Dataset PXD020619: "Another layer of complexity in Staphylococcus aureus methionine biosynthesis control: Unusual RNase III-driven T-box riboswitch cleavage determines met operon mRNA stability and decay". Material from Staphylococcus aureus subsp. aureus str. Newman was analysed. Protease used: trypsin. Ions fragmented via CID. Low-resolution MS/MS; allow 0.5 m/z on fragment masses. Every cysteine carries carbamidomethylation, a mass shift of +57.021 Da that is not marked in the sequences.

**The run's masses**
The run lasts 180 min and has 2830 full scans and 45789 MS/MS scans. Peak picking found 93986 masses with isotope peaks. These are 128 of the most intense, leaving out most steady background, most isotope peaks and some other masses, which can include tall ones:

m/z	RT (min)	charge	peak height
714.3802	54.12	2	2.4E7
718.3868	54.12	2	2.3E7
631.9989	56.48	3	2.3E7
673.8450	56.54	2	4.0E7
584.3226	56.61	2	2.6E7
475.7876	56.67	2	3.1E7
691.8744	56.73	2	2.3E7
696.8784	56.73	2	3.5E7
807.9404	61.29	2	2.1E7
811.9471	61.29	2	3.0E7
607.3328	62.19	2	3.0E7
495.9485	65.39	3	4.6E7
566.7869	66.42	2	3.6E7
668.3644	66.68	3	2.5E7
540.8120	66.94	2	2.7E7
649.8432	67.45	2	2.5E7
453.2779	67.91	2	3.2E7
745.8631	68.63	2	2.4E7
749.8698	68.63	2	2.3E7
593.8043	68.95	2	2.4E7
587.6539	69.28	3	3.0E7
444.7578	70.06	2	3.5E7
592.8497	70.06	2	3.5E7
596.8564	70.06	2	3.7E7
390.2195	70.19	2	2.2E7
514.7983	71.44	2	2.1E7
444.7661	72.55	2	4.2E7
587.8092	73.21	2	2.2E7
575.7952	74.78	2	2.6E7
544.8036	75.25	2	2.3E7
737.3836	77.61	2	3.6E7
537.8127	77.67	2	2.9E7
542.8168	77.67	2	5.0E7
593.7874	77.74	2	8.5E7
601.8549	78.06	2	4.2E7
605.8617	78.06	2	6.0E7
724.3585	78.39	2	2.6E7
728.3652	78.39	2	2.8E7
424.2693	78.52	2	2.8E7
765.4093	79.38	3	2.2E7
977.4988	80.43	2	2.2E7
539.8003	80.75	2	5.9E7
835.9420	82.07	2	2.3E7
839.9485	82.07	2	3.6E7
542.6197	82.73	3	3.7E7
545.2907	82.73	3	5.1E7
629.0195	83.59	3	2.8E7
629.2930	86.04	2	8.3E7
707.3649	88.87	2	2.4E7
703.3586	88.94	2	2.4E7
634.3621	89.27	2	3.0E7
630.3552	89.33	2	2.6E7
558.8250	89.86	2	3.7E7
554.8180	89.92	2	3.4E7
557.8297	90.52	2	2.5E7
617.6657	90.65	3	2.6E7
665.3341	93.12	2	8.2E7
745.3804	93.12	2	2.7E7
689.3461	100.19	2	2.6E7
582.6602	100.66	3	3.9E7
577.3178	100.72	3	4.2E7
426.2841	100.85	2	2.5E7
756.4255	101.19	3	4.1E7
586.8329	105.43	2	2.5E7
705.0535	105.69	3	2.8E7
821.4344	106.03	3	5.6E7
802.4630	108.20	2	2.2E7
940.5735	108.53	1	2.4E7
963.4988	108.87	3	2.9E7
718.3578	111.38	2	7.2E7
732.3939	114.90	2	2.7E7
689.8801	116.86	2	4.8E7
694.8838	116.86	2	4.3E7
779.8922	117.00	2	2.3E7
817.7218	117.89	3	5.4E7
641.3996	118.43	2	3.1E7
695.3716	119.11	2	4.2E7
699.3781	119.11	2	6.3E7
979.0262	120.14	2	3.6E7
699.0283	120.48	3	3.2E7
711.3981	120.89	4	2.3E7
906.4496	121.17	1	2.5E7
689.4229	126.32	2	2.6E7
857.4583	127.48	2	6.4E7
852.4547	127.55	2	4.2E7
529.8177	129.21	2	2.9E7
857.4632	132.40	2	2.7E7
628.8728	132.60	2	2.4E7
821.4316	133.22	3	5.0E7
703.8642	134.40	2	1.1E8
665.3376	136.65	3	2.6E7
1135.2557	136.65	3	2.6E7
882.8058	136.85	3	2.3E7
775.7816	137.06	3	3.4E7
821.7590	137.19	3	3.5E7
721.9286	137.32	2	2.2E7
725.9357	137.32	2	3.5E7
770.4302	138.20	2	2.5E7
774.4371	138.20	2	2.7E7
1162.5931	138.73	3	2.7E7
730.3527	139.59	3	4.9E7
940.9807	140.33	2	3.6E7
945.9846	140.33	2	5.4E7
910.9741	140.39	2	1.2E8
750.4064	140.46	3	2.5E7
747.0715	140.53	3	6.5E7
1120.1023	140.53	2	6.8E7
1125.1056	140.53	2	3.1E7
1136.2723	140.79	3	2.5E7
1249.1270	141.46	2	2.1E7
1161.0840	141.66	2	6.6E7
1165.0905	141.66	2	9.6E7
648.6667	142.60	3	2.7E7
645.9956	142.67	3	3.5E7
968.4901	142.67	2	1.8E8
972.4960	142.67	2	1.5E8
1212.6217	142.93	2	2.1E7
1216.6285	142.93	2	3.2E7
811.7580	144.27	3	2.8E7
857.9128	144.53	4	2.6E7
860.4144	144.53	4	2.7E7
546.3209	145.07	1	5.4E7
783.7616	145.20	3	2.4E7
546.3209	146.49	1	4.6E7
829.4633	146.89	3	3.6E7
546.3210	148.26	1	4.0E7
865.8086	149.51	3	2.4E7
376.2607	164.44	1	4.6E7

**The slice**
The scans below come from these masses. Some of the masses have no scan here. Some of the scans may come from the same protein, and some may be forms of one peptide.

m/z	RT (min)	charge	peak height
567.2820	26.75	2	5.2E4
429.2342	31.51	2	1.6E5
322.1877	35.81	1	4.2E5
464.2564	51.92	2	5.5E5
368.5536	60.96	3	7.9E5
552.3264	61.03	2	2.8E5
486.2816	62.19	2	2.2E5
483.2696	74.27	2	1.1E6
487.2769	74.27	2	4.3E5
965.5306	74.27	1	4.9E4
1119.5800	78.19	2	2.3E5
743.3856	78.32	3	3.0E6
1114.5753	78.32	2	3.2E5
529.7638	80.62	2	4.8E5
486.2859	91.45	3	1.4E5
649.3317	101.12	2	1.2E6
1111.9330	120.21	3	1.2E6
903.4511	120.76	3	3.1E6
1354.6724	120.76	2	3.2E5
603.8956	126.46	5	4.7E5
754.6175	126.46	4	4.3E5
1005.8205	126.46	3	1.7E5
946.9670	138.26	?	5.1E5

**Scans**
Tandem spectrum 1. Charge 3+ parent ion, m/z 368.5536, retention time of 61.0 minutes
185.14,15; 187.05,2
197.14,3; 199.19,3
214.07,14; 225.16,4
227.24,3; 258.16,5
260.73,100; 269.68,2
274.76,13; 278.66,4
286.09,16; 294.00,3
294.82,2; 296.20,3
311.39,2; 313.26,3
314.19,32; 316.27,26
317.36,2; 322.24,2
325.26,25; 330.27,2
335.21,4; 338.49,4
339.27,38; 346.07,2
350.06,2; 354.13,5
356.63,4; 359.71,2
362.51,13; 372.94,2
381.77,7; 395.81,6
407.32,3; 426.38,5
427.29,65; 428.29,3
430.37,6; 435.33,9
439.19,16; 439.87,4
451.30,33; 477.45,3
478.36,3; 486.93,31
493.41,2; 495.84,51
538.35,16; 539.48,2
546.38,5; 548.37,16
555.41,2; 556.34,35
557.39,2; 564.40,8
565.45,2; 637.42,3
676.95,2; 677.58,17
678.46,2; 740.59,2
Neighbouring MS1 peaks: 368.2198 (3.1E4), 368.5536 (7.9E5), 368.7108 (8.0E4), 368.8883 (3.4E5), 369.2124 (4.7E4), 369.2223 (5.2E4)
Ions assigned:
185.14	y1
314.19	y2
427.29	y3
214.07	y3(2+)
556.34	y4
278.66	y4(2+)
335.21	y5(2+)
439.19	y7(2+)
495.84	y8(2+)
227.24	b2
435.33	b4
548.37	b5
274.76	b5(2+)
339.27	b6(2+)
395.81	b7(2+)
296.20	y2-18
538.35	y4-18
486.93	y8-18(2+)
451.30	b8-18(2+)
199.19	a2
428.29	y3+i
539.48	y4-18+i
557.39	y4+i
Assignment: LLHAIELER[Label:13C(6)15N(4)] [0.99]

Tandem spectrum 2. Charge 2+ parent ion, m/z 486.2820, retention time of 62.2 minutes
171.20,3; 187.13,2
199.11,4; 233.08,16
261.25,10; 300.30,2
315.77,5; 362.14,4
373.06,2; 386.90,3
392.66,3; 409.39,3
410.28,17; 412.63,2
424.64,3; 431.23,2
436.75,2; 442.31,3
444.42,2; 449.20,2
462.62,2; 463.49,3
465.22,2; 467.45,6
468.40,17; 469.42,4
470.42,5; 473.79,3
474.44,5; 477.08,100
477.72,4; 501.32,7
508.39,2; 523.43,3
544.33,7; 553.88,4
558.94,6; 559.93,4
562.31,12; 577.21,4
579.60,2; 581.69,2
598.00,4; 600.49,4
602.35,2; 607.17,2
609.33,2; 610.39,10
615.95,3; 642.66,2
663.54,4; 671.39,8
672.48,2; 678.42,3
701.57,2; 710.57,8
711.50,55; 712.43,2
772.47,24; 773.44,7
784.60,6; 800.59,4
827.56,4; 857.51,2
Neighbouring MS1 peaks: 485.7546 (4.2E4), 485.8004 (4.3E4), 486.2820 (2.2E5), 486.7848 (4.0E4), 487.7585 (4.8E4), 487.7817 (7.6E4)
Ions assigned:
410.28	y3
523.43	y4
610.39	y5
711.50	y6
261.25	b2
362.14	b3
449.20	b4
562.31	b5
431.23	b4-18
544.33	b5-18
233.08	a2
477.08	p-18(2+)
712.43	y6+i
Assignment: FITSLPQR[Label:13C(6)15N(4)] [0.99]

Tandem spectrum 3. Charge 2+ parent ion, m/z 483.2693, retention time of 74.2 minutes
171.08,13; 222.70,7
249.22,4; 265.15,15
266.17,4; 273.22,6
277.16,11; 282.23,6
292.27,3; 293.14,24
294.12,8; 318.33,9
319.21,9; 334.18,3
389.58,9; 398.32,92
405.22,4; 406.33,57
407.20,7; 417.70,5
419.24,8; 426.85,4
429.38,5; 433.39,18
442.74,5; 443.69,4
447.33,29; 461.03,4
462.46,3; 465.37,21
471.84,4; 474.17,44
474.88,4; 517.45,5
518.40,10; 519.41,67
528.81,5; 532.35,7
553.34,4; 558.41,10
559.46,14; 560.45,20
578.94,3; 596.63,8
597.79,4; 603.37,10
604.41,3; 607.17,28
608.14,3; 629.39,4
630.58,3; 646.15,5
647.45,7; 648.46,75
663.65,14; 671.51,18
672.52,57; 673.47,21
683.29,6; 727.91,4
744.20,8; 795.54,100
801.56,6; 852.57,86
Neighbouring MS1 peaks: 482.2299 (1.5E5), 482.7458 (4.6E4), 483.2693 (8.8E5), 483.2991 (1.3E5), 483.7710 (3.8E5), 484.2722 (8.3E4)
Ions assigned:
319.21	y3
406.33	y4
519.41	y5
648.46	y6
795.54	y7
398.32	y7(2+)
852.57	y8
426.85	y8(2+)
171.08	b2
318.33	b3
447.33	b4
560.45	b5
647.45	b6
429.38	b4-18
629.39	b6-18
801.56	b8-18
474.17	p-18(2+)
407.20	y4+i
Assignment: LGFELSTAK [0.99]

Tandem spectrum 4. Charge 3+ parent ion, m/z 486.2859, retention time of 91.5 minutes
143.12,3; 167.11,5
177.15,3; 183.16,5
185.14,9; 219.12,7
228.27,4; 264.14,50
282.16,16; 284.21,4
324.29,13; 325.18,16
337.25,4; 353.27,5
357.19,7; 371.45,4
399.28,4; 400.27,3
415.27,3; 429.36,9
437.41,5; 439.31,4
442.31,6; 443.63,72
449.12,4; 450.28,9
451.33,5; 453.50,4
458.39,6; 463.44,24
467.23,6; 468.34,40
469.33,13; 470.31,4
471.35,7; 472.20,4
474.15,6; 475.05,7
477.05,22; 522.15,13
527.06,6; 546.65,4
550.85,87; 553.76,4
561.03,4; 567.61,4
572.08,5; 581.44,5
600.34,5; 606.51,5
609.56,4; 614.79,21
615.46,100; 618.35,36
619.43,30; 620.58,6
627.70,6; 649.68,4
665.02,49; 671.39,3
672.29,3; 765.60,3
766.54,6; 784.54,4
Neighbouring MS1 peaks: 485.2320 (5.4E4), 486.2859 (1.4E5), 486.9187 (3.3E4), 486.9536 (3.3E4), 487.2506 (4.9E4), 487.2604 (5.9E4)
Ions assigned:
185.14	y1
429.36	y8(2+)
522.15	y9(2+)
550.85	y10(2+)
615.46	y11(2+)
665.02	y12(2+)
443.63	y12(3+)
228.27	b3
600.34	b6
784.54	b8
Assignment: GAVEGWIAVVK[Label:13C(6)15N(2)]PGR[Label:13C(6)15N(4)] [0.99]

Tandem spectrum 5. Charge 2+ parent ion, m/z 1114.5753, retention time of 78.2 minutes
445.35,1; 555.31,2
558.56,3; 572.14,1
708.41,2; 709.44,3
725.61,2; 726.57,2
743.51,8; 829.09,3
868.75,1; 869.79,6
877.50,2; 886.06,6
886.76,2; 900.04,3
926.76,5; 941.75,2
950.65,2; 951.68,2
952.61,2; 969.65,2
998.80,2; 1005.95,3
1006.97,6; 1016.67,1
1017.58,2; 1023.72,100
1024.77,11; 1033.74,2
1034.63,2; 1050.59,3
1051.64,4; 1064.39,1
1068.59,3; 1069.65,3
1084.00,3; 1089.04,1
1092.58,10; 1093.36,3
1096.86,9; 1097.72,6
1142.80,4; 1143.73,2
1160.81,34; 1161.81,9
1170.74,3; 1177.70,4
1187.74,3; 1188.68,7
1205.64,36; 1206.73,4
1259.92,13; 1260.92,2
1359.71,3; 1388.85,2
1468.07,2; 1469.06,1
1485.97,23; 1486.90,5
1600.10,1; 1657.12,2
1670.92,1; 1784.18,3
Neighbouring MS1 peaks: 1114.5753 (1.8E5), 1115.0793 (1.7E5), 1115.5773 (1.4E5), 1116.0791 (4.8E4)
Ions assigned:
445.35	y4
558.56	y5
869.79	y8
926.76	y9
1023.72	y10
1160.81	y11
1259.92	y12
1485.97	y14
829.09	y16(2+)
886.06	y17(2+)
743.51	b7
1068.59	b10
1205.64	b11
1359.71	b13
1670.92	b16
1784.18	b17
1142.80	y11-18
725.61	b7-18
952.61	b9-17
1050.59	b10-18
1051.64	b10-17
1187.74	b11-18
1188.68	b11-17
1177.70	a11
1024.77	y10+i
1069.65	b10+i
1161.81	y11+i
1206.73	b11+i
1260.92	y12+i
1486.90	y14+i
Assignment: TNLENGNPEVHPGPTLLNVGR [0.99]

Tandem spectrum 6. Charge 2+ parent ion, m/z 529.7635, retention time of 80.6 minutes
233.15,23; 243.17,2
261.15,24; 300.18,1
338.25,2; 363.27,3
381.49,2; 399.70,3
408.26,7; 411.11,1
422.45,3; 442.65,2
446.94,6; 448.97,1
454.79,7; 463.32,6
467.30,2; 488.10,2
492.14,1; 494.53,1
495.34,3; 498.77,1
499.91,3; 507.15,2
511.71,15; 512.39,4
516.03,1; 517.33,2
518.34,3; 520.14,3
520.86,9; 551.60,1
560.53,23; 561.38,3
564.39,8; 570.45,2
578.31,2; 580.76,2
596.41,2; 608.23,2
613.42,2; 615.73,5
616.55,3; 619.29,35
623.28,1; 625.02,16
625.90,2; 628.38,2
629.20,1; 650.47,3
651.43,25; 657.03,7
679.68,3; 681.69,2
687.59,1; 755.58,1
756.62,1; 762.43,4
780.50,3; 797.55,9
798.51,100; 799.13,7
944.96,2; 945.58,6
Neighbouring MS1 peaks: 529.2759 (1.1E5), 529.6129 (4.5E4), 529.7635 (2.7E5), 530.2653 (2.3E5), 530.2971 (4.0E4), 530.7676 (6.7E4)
Ions assigned:
463.32	y3
564.39	y4
651.43	y5
798.51	y6
945.58	y7
261.15	b2
408.26	b3
495.34	b4
780.50	y6-18
233.15	a2
520.86	p-18(2+)
Assignment: IFFSTYDR[Label:13C(6)15N(4)] [0.99]

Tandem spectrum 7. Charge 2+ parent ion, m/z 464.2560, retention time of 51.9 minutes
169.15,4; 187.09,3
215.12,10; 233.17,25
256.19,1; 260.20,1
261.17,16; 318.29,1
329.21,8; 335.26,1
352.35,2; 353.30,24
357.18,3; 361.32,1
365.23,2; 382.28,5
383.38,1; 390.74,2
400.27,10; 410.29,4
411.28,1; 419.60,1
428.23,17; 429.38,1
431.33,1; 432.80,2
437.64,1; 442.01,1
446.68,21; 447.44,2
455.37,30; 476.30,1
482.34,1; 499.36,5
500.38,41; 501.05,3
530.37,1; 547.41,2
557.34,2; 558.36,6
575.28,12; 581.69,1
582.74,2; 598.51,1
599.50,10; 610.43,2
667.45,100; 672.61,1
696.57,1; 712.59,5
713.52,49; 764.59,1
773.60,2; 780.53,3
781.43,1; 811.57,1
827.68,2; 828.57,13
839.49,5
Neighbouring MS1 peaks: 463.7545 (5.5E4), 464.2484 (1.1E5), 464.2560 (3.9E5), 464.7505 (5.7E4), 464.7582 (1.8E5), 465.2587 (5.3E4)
Ions assigned:
353.30	y3
500.38	y4
599.50	y5
713.52	y6
357.18	y6(2+)
828.57	y7
215.12	b2
329.21	b3
428.23	b4
575.28	b5
410.29	b4-18
557.34	b5-18
558.36	b5-17
187.09	a2
400.27	a4
547.41	a5
455.37	p-18(2+)
429.38	b4+i
Assignment: VDNVFPTK[Label:13C(6)15N(2)] [0.99]

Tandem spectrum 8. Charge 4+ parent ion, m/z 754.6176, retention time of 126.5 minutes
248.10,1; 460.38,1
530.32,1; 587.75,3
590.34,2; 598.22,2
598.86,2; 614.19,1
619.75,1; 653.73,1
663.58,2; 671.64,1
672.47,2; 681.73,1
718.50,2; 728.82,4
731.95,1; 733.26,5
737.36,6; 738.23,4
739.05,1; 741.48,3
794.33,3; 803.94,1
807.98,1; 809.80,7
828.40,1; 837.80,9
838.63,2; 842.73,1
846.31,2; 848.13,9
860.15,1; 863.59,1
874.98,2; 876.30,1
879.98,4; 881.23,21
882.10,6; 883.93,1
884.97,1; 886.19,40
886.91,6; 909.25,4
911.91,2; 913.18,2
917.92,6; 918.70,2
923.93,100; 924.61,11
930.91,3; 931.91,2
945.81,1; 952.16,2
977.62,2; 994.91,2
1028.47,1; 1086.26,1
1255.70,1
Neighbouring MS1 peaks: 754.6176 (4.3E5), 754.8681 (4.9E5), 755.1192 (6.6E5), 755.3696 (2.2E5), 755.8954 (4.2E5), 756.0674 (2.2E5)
Ions assigned:
737.36	y12(2+)
794.33	y13(2+)
837.80	y14(2+)
881.23	y15(2+)
587.75	y15(3+)
930.91	y16(2+)
994.91	y17(2+)
848.13	y21(3+)
886.19	y22(3+)
923.93	y23(3+)
733.26	b6-17
Assignment: SCLNDCYDKVSSIYDHLVKEESLIK [0.99]

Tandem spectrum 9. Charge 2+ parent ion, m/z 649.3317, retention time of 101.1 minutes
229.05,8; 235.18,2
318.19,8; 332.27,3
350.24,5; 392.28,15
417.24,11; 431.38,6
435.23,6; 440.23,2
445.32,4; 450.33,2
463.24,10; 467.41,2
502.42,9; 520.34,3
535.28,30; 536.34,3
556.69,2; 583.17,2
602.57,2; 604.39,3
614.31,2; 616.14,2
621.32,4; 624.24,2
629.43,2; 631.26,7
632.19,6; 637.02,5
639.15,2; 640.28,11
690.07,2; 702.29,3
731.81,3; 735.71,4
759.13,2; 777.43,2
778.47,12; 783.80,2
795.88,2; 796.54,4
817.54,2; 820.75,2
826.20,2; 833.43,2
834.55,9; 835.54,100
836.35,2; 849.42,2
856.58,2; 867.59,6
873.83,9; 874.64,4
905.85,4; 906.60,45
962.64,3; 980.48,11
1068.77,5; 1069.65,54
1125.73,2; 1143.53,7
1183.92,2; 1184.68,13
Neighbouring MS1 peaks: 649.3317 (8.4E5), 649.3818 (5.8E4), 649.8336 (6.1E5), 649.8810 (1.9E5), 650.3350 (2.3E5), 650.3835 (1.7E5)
Ions assigned:
318.19	y2
431.38	y3
502.42	y4
778.47	y6
835.54	y7
906.60	y8
1069.65	y9
535.28	y9(2+)
1184.68	y10
229.05	b2
392.28	b3
463.24	b4
520.34	b5
796.54	b7
867.59	b8
980.48	b9
1143.53	b10
817.54	y7-18
445.32	b4-18
849.42	b8-18
962.64	b9-18
435.23	a4
640.28	p-18(2+)
836.35	y7+i
Assignment: IDYAGEFALYK[Label:13C(6)15N(2)] [0.99]

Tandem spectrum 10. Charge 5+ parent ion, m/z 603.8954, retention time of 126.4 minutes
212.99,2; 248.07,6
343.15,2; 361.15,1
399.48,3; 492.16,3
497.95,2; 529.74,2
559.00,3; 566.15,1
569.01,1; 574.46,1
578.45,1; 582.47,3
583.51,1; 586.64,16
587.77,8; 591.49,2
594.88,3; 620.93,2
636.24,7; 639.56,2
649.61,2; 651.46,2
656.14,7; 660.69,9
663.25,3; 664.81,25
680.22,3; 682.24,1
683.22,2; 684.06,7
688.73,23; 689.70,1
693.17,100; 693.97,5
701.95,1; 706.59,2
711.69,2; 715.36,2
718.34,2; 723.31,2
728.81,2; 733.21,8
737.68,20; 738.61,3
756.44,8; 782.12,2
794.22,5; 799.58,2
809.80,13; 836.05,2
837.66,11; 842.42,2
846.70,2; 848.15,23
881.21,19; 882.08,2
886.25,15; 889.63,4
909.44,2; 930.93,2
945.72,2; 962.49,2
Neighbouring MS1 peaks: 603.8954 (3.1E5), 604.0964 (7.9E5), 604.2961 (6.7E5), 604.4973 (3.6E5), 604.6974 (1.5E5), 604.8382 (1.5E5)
The same neutral mass as scan 8, in a different charge state and at about the same time. Recurring here: scan 8's y12(2+), y13(2+), y14(2+), y15(2+), y21(3+) and y22(3+).
Ions assigned:
656.14	y11(2+)
737.68	y12(2+)
492.16	y12(3+)
794.22	y13(2+)
837.66	y14(2+)
881.21	y15(2+)
756.44	y19(3+)
848.15	y21(3+)
886.25	y22(3+)
248.07	b2
733.21	b6-17
809.80	y20(3+) or b20(3+)
Assignment: SCLNDCYDKVSSIYDHLVKEESLIK [0.99]

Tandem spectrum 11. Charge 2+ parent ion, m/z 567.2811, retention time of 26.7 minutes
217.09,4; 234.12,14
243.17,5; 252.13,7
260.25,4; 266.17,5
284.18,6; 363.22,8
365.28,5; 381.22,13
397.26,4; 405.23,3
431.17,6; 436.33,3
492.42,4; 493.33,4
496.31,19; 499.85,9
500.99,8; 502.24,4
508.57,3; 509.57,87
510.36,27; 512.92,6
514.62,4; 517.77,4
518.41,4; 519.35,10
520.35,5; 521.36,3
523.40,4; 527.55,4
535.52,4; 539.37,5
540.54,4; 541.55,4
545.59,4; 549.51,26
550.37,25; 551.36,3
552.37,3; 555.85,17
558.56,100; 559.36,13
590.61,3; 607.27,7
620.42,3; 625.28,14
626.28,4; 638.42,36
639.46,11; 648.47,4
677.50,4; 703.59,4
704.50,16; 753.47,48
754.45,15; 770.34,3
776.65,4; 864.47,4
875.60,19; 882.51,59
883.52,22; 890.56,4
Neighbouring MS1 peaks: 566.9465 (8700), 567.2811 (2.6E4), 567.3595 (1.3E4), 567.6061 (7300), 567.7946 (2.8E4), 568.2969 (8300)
Ions assigned:
509.57	y4
638.42	y5
753.47	y6
882.51	y7
252.13	b2
381.22	b3
496.31	b4
625.28	b5
492.42	y4-17
620.42	y5-18
864.47	y7-18
234.12	b2-18
363.22	b3-18
607.27	b5-18
558.56	p-18(2+)
626.28	b5+i
639.46	y5+i
754.45	y6+i
883.52	y7+i
Assignment: DK[Label:13C(6)15N(2)]EDEPLNR[Label:13C(6)15N(4)] [0.98]

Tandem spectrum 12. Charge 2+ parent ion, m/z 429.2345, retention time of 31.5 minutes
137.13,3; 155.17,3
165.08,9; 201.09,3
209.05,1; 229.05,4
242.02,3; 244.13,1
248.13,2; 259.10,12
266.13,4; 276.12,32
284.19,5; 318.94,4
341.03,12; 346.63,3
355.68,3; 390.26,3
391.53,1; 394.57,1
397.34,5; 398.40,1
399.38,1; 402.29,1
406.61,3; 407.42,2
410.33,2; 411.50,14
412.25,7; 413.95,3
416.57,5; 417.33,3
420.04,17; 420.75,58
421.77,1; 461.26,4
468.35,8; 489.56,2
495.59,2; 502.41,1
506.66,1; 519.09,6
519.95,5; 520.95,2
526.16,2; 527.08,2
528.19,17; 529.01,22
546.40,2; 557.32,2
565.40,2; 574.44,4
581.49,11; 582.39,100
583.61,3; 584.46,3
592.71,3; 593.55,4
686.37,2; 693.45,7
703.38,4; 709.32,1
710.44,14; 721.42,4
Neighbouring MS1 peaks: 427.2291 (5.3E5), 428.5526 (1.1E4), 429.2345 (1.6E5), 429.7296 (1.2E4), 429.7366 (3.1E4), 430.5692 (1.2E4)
Ions assigned:
155.17	y1
284.19	y2
397.34	y3
468.35	y4
582.39	y5
710.44	y6
276.12	b2
390.26	b3
461.26	b4
574.44	b5
703.38	b6
137.13	y1-18
565.40	y5-17
693.45	y6-17
259.10	b2-17
557.32	b5-17
686.37	b6-17
420.04	p-18(2+)
398.40	y3+i
Assignment: FQNAIEK[Label:13C(6)15N(2)] [0.99]

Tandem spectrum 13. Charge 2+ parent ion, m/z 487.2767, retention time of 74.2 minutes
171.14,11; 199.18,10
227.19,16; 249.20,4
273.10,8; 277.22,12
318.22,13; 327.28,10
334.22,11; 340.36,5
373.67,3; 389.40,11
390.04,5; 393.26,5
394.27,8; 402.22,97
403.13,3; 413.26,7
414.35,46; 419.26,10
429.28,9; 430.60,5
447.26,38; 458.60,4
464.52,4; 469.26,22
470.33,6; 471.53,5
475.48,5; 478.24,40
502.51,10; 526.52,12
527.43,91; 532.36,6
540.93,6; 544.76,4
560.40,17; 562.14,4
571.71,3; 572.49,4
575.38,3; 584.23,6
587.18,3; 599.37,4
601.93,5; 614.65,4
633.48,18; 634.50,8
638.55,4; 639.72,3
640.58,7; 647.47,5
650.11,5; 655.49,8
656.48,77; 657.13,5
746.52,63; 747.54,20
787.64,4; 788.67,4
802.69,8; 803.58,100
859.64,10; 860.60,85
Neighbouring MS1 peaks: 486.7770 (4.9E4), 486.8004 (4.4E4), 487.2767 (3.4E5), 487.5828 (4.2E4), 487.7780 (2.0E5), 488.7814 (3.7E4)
Against scan 3, the neutral mass is about 8.01 Da heavier. The peaks in common include that scan's b2, b3, b4, b5 and b6. Shifted by that mass: scan 3's y3 to 327.28, y4 to 414.35, y5 to 527.43, y6 to 656.48, y7 to 803.58.
Ions assigned:
327.28	y3
414.35	y4
527.43	y5
656.48	y6
803.58	y7
402.22	y7(2+)
860.60	y8
171.14	b2
318.22	b3
447.26	b4
560.40	b5
647.47	b6
429.28	b4-18
532.36	a5
478.24	p-18(2+)
Assignment: LGFELSTAK[Label:13C(6)15N(2)] [0.99]

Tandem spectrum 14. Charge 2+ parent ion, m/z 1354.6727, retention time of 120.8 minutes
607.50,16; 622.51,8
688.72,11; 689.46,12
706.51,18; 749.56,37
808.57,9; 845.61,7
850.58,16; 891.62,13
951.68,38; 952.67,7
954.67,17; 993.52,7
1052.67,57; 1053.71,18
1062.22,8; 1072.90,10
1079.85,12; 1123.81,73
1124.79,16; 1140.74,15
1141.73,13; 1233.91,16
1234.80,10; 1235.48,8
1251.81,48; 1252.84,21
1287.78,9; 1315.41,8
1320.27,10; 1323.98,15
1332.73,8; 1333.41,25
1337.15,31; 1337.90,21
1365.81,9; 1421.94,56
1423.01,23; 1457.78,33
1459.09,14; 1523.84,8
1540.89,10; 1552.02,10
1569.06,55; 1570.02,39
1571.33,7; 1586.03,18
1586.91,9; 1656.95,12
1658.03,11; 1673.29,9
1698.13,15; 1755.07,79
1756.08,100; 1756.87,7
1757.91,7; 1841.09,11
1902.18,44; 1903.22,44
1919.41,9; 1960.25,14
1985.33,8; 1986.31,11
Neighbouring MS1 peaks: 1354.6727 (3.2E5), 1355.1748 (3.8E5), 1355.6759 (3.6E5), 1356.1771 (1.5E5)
Ions assigned:
749.56	y6
850.58	y7
951.68	y8
1052.67	y9
1123.81	y10
1251.81	y11
1421.94	y13
1569.06	y14
1698.13	y15
1755.07	y16
1902.18	y17
607.50	b6
706.51	b7
954.67	b9
1140.74	b11
1287.78	b12
1457.78	b14
1586.03	b15
1656.95	b16
1960.25	b19
1552.02	y14-17
1985.33	y18-18
689.46	b7-17
1841.09	b18-18
952.67	y8+i
1053.71	y9+i
1124.79	y10+i
1141.73	b11+i
1252.84	y11+i
1423.01	y13+i
1570.02	y14+i
1586.91	b15+i
1658.03	b16+i
1756.08	y16+i
1903.22	y17+i
1986.31	y18-18+i
Assignment: SKGGNYVTFGEFGLQATTTSWITSR [0.99]

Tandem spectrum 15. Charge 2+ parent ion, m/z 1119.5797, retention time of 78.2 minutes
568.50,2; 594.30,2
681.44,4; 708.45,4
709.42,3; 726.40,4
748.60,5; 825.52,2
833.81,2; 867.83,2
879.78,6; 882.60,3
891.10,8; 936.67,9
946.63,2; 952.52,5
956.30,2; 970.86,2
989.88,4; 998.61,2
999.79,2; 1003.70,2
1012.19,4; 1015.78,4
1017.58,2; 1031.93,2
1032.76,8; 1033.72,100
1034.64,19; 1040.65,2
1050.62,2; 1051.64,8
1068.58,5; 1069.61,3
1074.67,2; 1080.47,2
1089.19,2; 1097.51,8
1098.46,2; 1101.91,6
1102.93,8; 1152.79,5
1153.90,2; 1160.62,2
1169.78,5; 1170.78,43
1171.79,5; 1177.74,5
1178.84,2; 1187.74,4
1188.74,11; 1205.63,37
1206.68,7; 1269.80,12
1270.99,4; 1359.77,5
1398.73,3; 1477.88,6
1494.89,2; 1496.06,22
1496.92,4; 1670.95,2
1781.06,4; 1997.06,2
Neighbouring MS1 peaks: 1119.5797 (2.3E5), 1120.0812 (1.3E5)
Compared with scan 5, the neutral mass is about 10.01 Da heavier. The peaks in common include scan 5's b10, b11, b13 and b16. Moved by the same mass: that scan's y5 to 568.50, y8 to 879.78, y9 to 936.67, y10 to 1033.72, y11 to 1170.78.
Ions assigned:
568.50	y5
681.44	y6
879.78	y8
936.67	y9
1033.72	y10
1170.78	y11
1269.80	y12
1496.06	y14
748.60	y14(2+)
1781.06	y17
891.10	y17(2+)
1012.19	y19(2+)
1068.58	b10
1205.63	b11
1359.77	b13
1670.95	b16
1997.06	b19
1015.78	y10-18
1152.79	y11-18
1477.88	y14-18
946.63	y18-18(2+)
726.40	b7-17
952.52	b9-17
1050.62	b10-18
1051.64	b10-17
1187.74	b11-18
1188.74	b11-17
1177.74	a11
1034.64	y10+i
1069.61	b10+i
1153.90	y11-18+i
1171.79	y11+i
1206.68	b11+i
1270.99	y12+i
1496.92	y14+i
Assignment: TNLENGNPEVHPGPTLLNVGR[Label:13C(6)15N(4)] [0.99]

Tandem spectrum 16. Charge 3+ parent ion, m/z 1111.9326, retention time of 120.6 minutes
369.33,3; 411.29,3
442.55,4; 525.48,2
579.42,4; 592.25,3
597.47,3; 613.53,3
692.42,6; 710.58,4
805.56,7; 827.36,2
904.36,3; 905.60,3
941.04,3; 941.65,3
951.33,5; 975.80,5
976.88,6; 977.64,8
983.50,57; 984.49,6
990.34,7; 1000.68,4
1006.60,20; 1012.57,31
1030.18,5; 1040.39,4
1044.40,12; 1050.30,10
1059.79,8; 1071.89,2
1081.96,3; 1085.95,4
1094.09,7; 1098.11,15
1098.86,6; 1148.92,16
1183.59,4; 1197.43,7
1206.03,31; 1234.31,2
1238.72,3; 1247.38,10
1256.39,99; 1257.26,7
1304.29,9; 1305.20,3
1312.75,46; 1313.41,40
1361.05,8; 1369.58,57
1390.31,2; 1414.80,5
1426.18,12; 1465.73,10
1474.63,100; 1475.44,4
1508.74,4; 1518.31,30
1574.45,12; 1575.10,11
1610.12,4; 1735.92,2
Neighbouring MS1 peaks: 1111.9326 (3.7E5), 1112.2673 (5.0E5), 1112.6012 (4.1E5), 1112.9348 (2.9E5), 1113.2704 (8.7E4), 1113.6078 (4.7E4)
Ions assigned:
905.60	y16(2+)
941.04	y17(2+)
1098.11	y20(2+)
1148.92	y21(2+)
1206.03	y22(2+)
1256.39	y23(2+)
1312.75	y24(2+)
1369.58	y25(2+)
1426.18	y26(2+)
1474.63	y27(2+)
983.50	y27(3+)
1012.57	y28(3+)
1574.45	y29(2+)
1050.30	y29(3+)
597.47	b6
710.58	b7
1247.38	y23-18(2+)
1361.05	y25-17(2+)
369.33	b4-18
579.42	b6-18
977.64	y27-17(3+) or y27-18(3+)
1006.60	y28-18(3+) or y28-17(3+)
1465.73	y27-17(2+) or y27-18(2+)
Assignment: SVISPIIITNTDQAASINIYDENAVIK[Label:13C(6)15N(2)]GETK[Label:13C(6)15N(2)] [0.99]

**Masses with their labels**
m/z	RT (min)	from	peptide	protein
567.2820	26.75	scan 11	DK[Label:13C(6)15N(2)]EDEPLNR[Label:13C(6)15N(4)]	6-phosphogluconate dehydrogenase, decarboxylating (A0A0H3KID5)
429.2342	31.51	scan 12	FQNAIEK[Label:13C(6)15N(2)]	6-phosphogluconate dehydrogenase, decarboxylating (A0A0H3KID5)
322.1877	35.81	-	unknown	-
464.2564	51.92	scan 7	VDNVFPTK[Label:13C(6)15N(2)]	crr
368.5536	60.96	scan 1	LLHAIELER[Label:13C(6)15N(4)]	6-phosphogluconate dehydrogenase, decarboxylating (A0A0H3KID5)
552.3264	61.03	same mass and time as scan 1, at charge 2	LLHAIELER[Label:13C(6)15N(4)]	6-phosphogluconate dehydrogenase, decarboxylating (A0A0H3KID5)
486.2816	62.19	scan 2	FITSLPQR[Label:13C(6)15N(4)]	Uncharacterized protein (A0A0H3K7U2)
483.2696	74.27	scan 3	LGFELSTAK	6-phosphogluconate dehydrogenase, decarboxylating (A0A0H3KID5)
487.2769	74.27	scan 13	LGFELSTAK[Label:13C(6)15N(2)]	6-phosphogluconate dehydrogenase, decarboxylating (A0A0H3KID5)
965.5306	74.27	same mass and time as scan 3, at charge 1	LGFELSTAK	6-phosphogluconate dehydrogenase, decarboxylating (A0A0H3KID5)
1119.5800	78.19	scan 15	TNLENGNPEVHPGPTLLNVGR[Label:13C(6)15N(4)]	6-phosphogluconate dehydrogenase, decarboxylating (A0A0H3KID5)
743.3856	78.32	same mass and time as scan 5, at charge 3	TNLENGNPEVHPGPTLLNVGR	6-phosphogluconate dehydrogenase, decarboxylating (A0A0H3KID5)
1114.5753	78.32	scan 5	TNLENGNPEVHPGPTLLNVGR	6-phosphogluconate dehydrogenase, decarboxylating (A0A0H3KID5)
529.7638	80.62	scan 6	IFFSTYDR[Label:13C(6)15N(4)]	6-phosphogluconate dehydrogenase, decarboxylating (A0A0H3KID5)
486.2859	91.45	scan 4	GAVEGWIAVVK[Label:13C(6)15N(2)]PGR[Label:13C(6)15N(4)]	rplP
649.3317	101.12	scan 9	IDYAGEFALYK[Label:13C(6)15N(2)]	6-phosphogluconate dehydrogenase, decarboxylating (A0A0H3KID5)
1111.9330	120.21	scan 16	SVISPIIITNTDQAASINIYDENAVIK[Label:13C(6)15N(2)]GETK[Label:13C(6)15N(2)]	crr
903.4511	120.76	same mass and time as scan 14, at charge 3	SKGGNYVTFGEFGLQATTTSWITSR	rplP
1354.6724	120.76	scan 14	SKGGNYVTFGEFGLQATTTSWITSR	rplP
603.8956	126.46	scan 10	SCLNDCYDKVSSIYDHLVKEESLIK	6-phosphogluconate dehydrogenase, decarboxylating (A0A0H3KID5)
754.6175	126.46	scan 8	SCLNDCYDKVSSIYDHLVKEESLIK	6-phosphogluconate dehydrogenase, decarboxylating (A0A0H3KID5)
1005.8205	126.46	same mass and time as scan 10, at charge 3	SCLNDCYDKVSSIYDHLVKEESLIK	6-phosphogluconate dehydrogenase, decarboxylating (A0A0H3KID5)
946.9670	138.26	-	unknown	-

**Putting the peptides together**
- Scans 1, 3, 5, 6, 8, 9, 10, 11, 12, 13 and 15: 8 peptides of 6-phosphogluconate dehydrogenase, decarboxylating (NWMN_2201, A0A0H3KID5). These scans cover residues 38-44, 159-223, 233-241, 248-256 and 268-276 of its 360 residues.
- Scans 4 and 14: 2 peptides of Large ribosomal subunit protein uL16 (rplP, A6QJ85). These scans cover residues 21-45 and 88-101 of its 144 residues.
- Scans 7 and 16: 2 peptides of PTS system glucose-specific EIIA component (crr, Q93P61). These scans cover residues 63-70 and 129-159 of its 166 residues.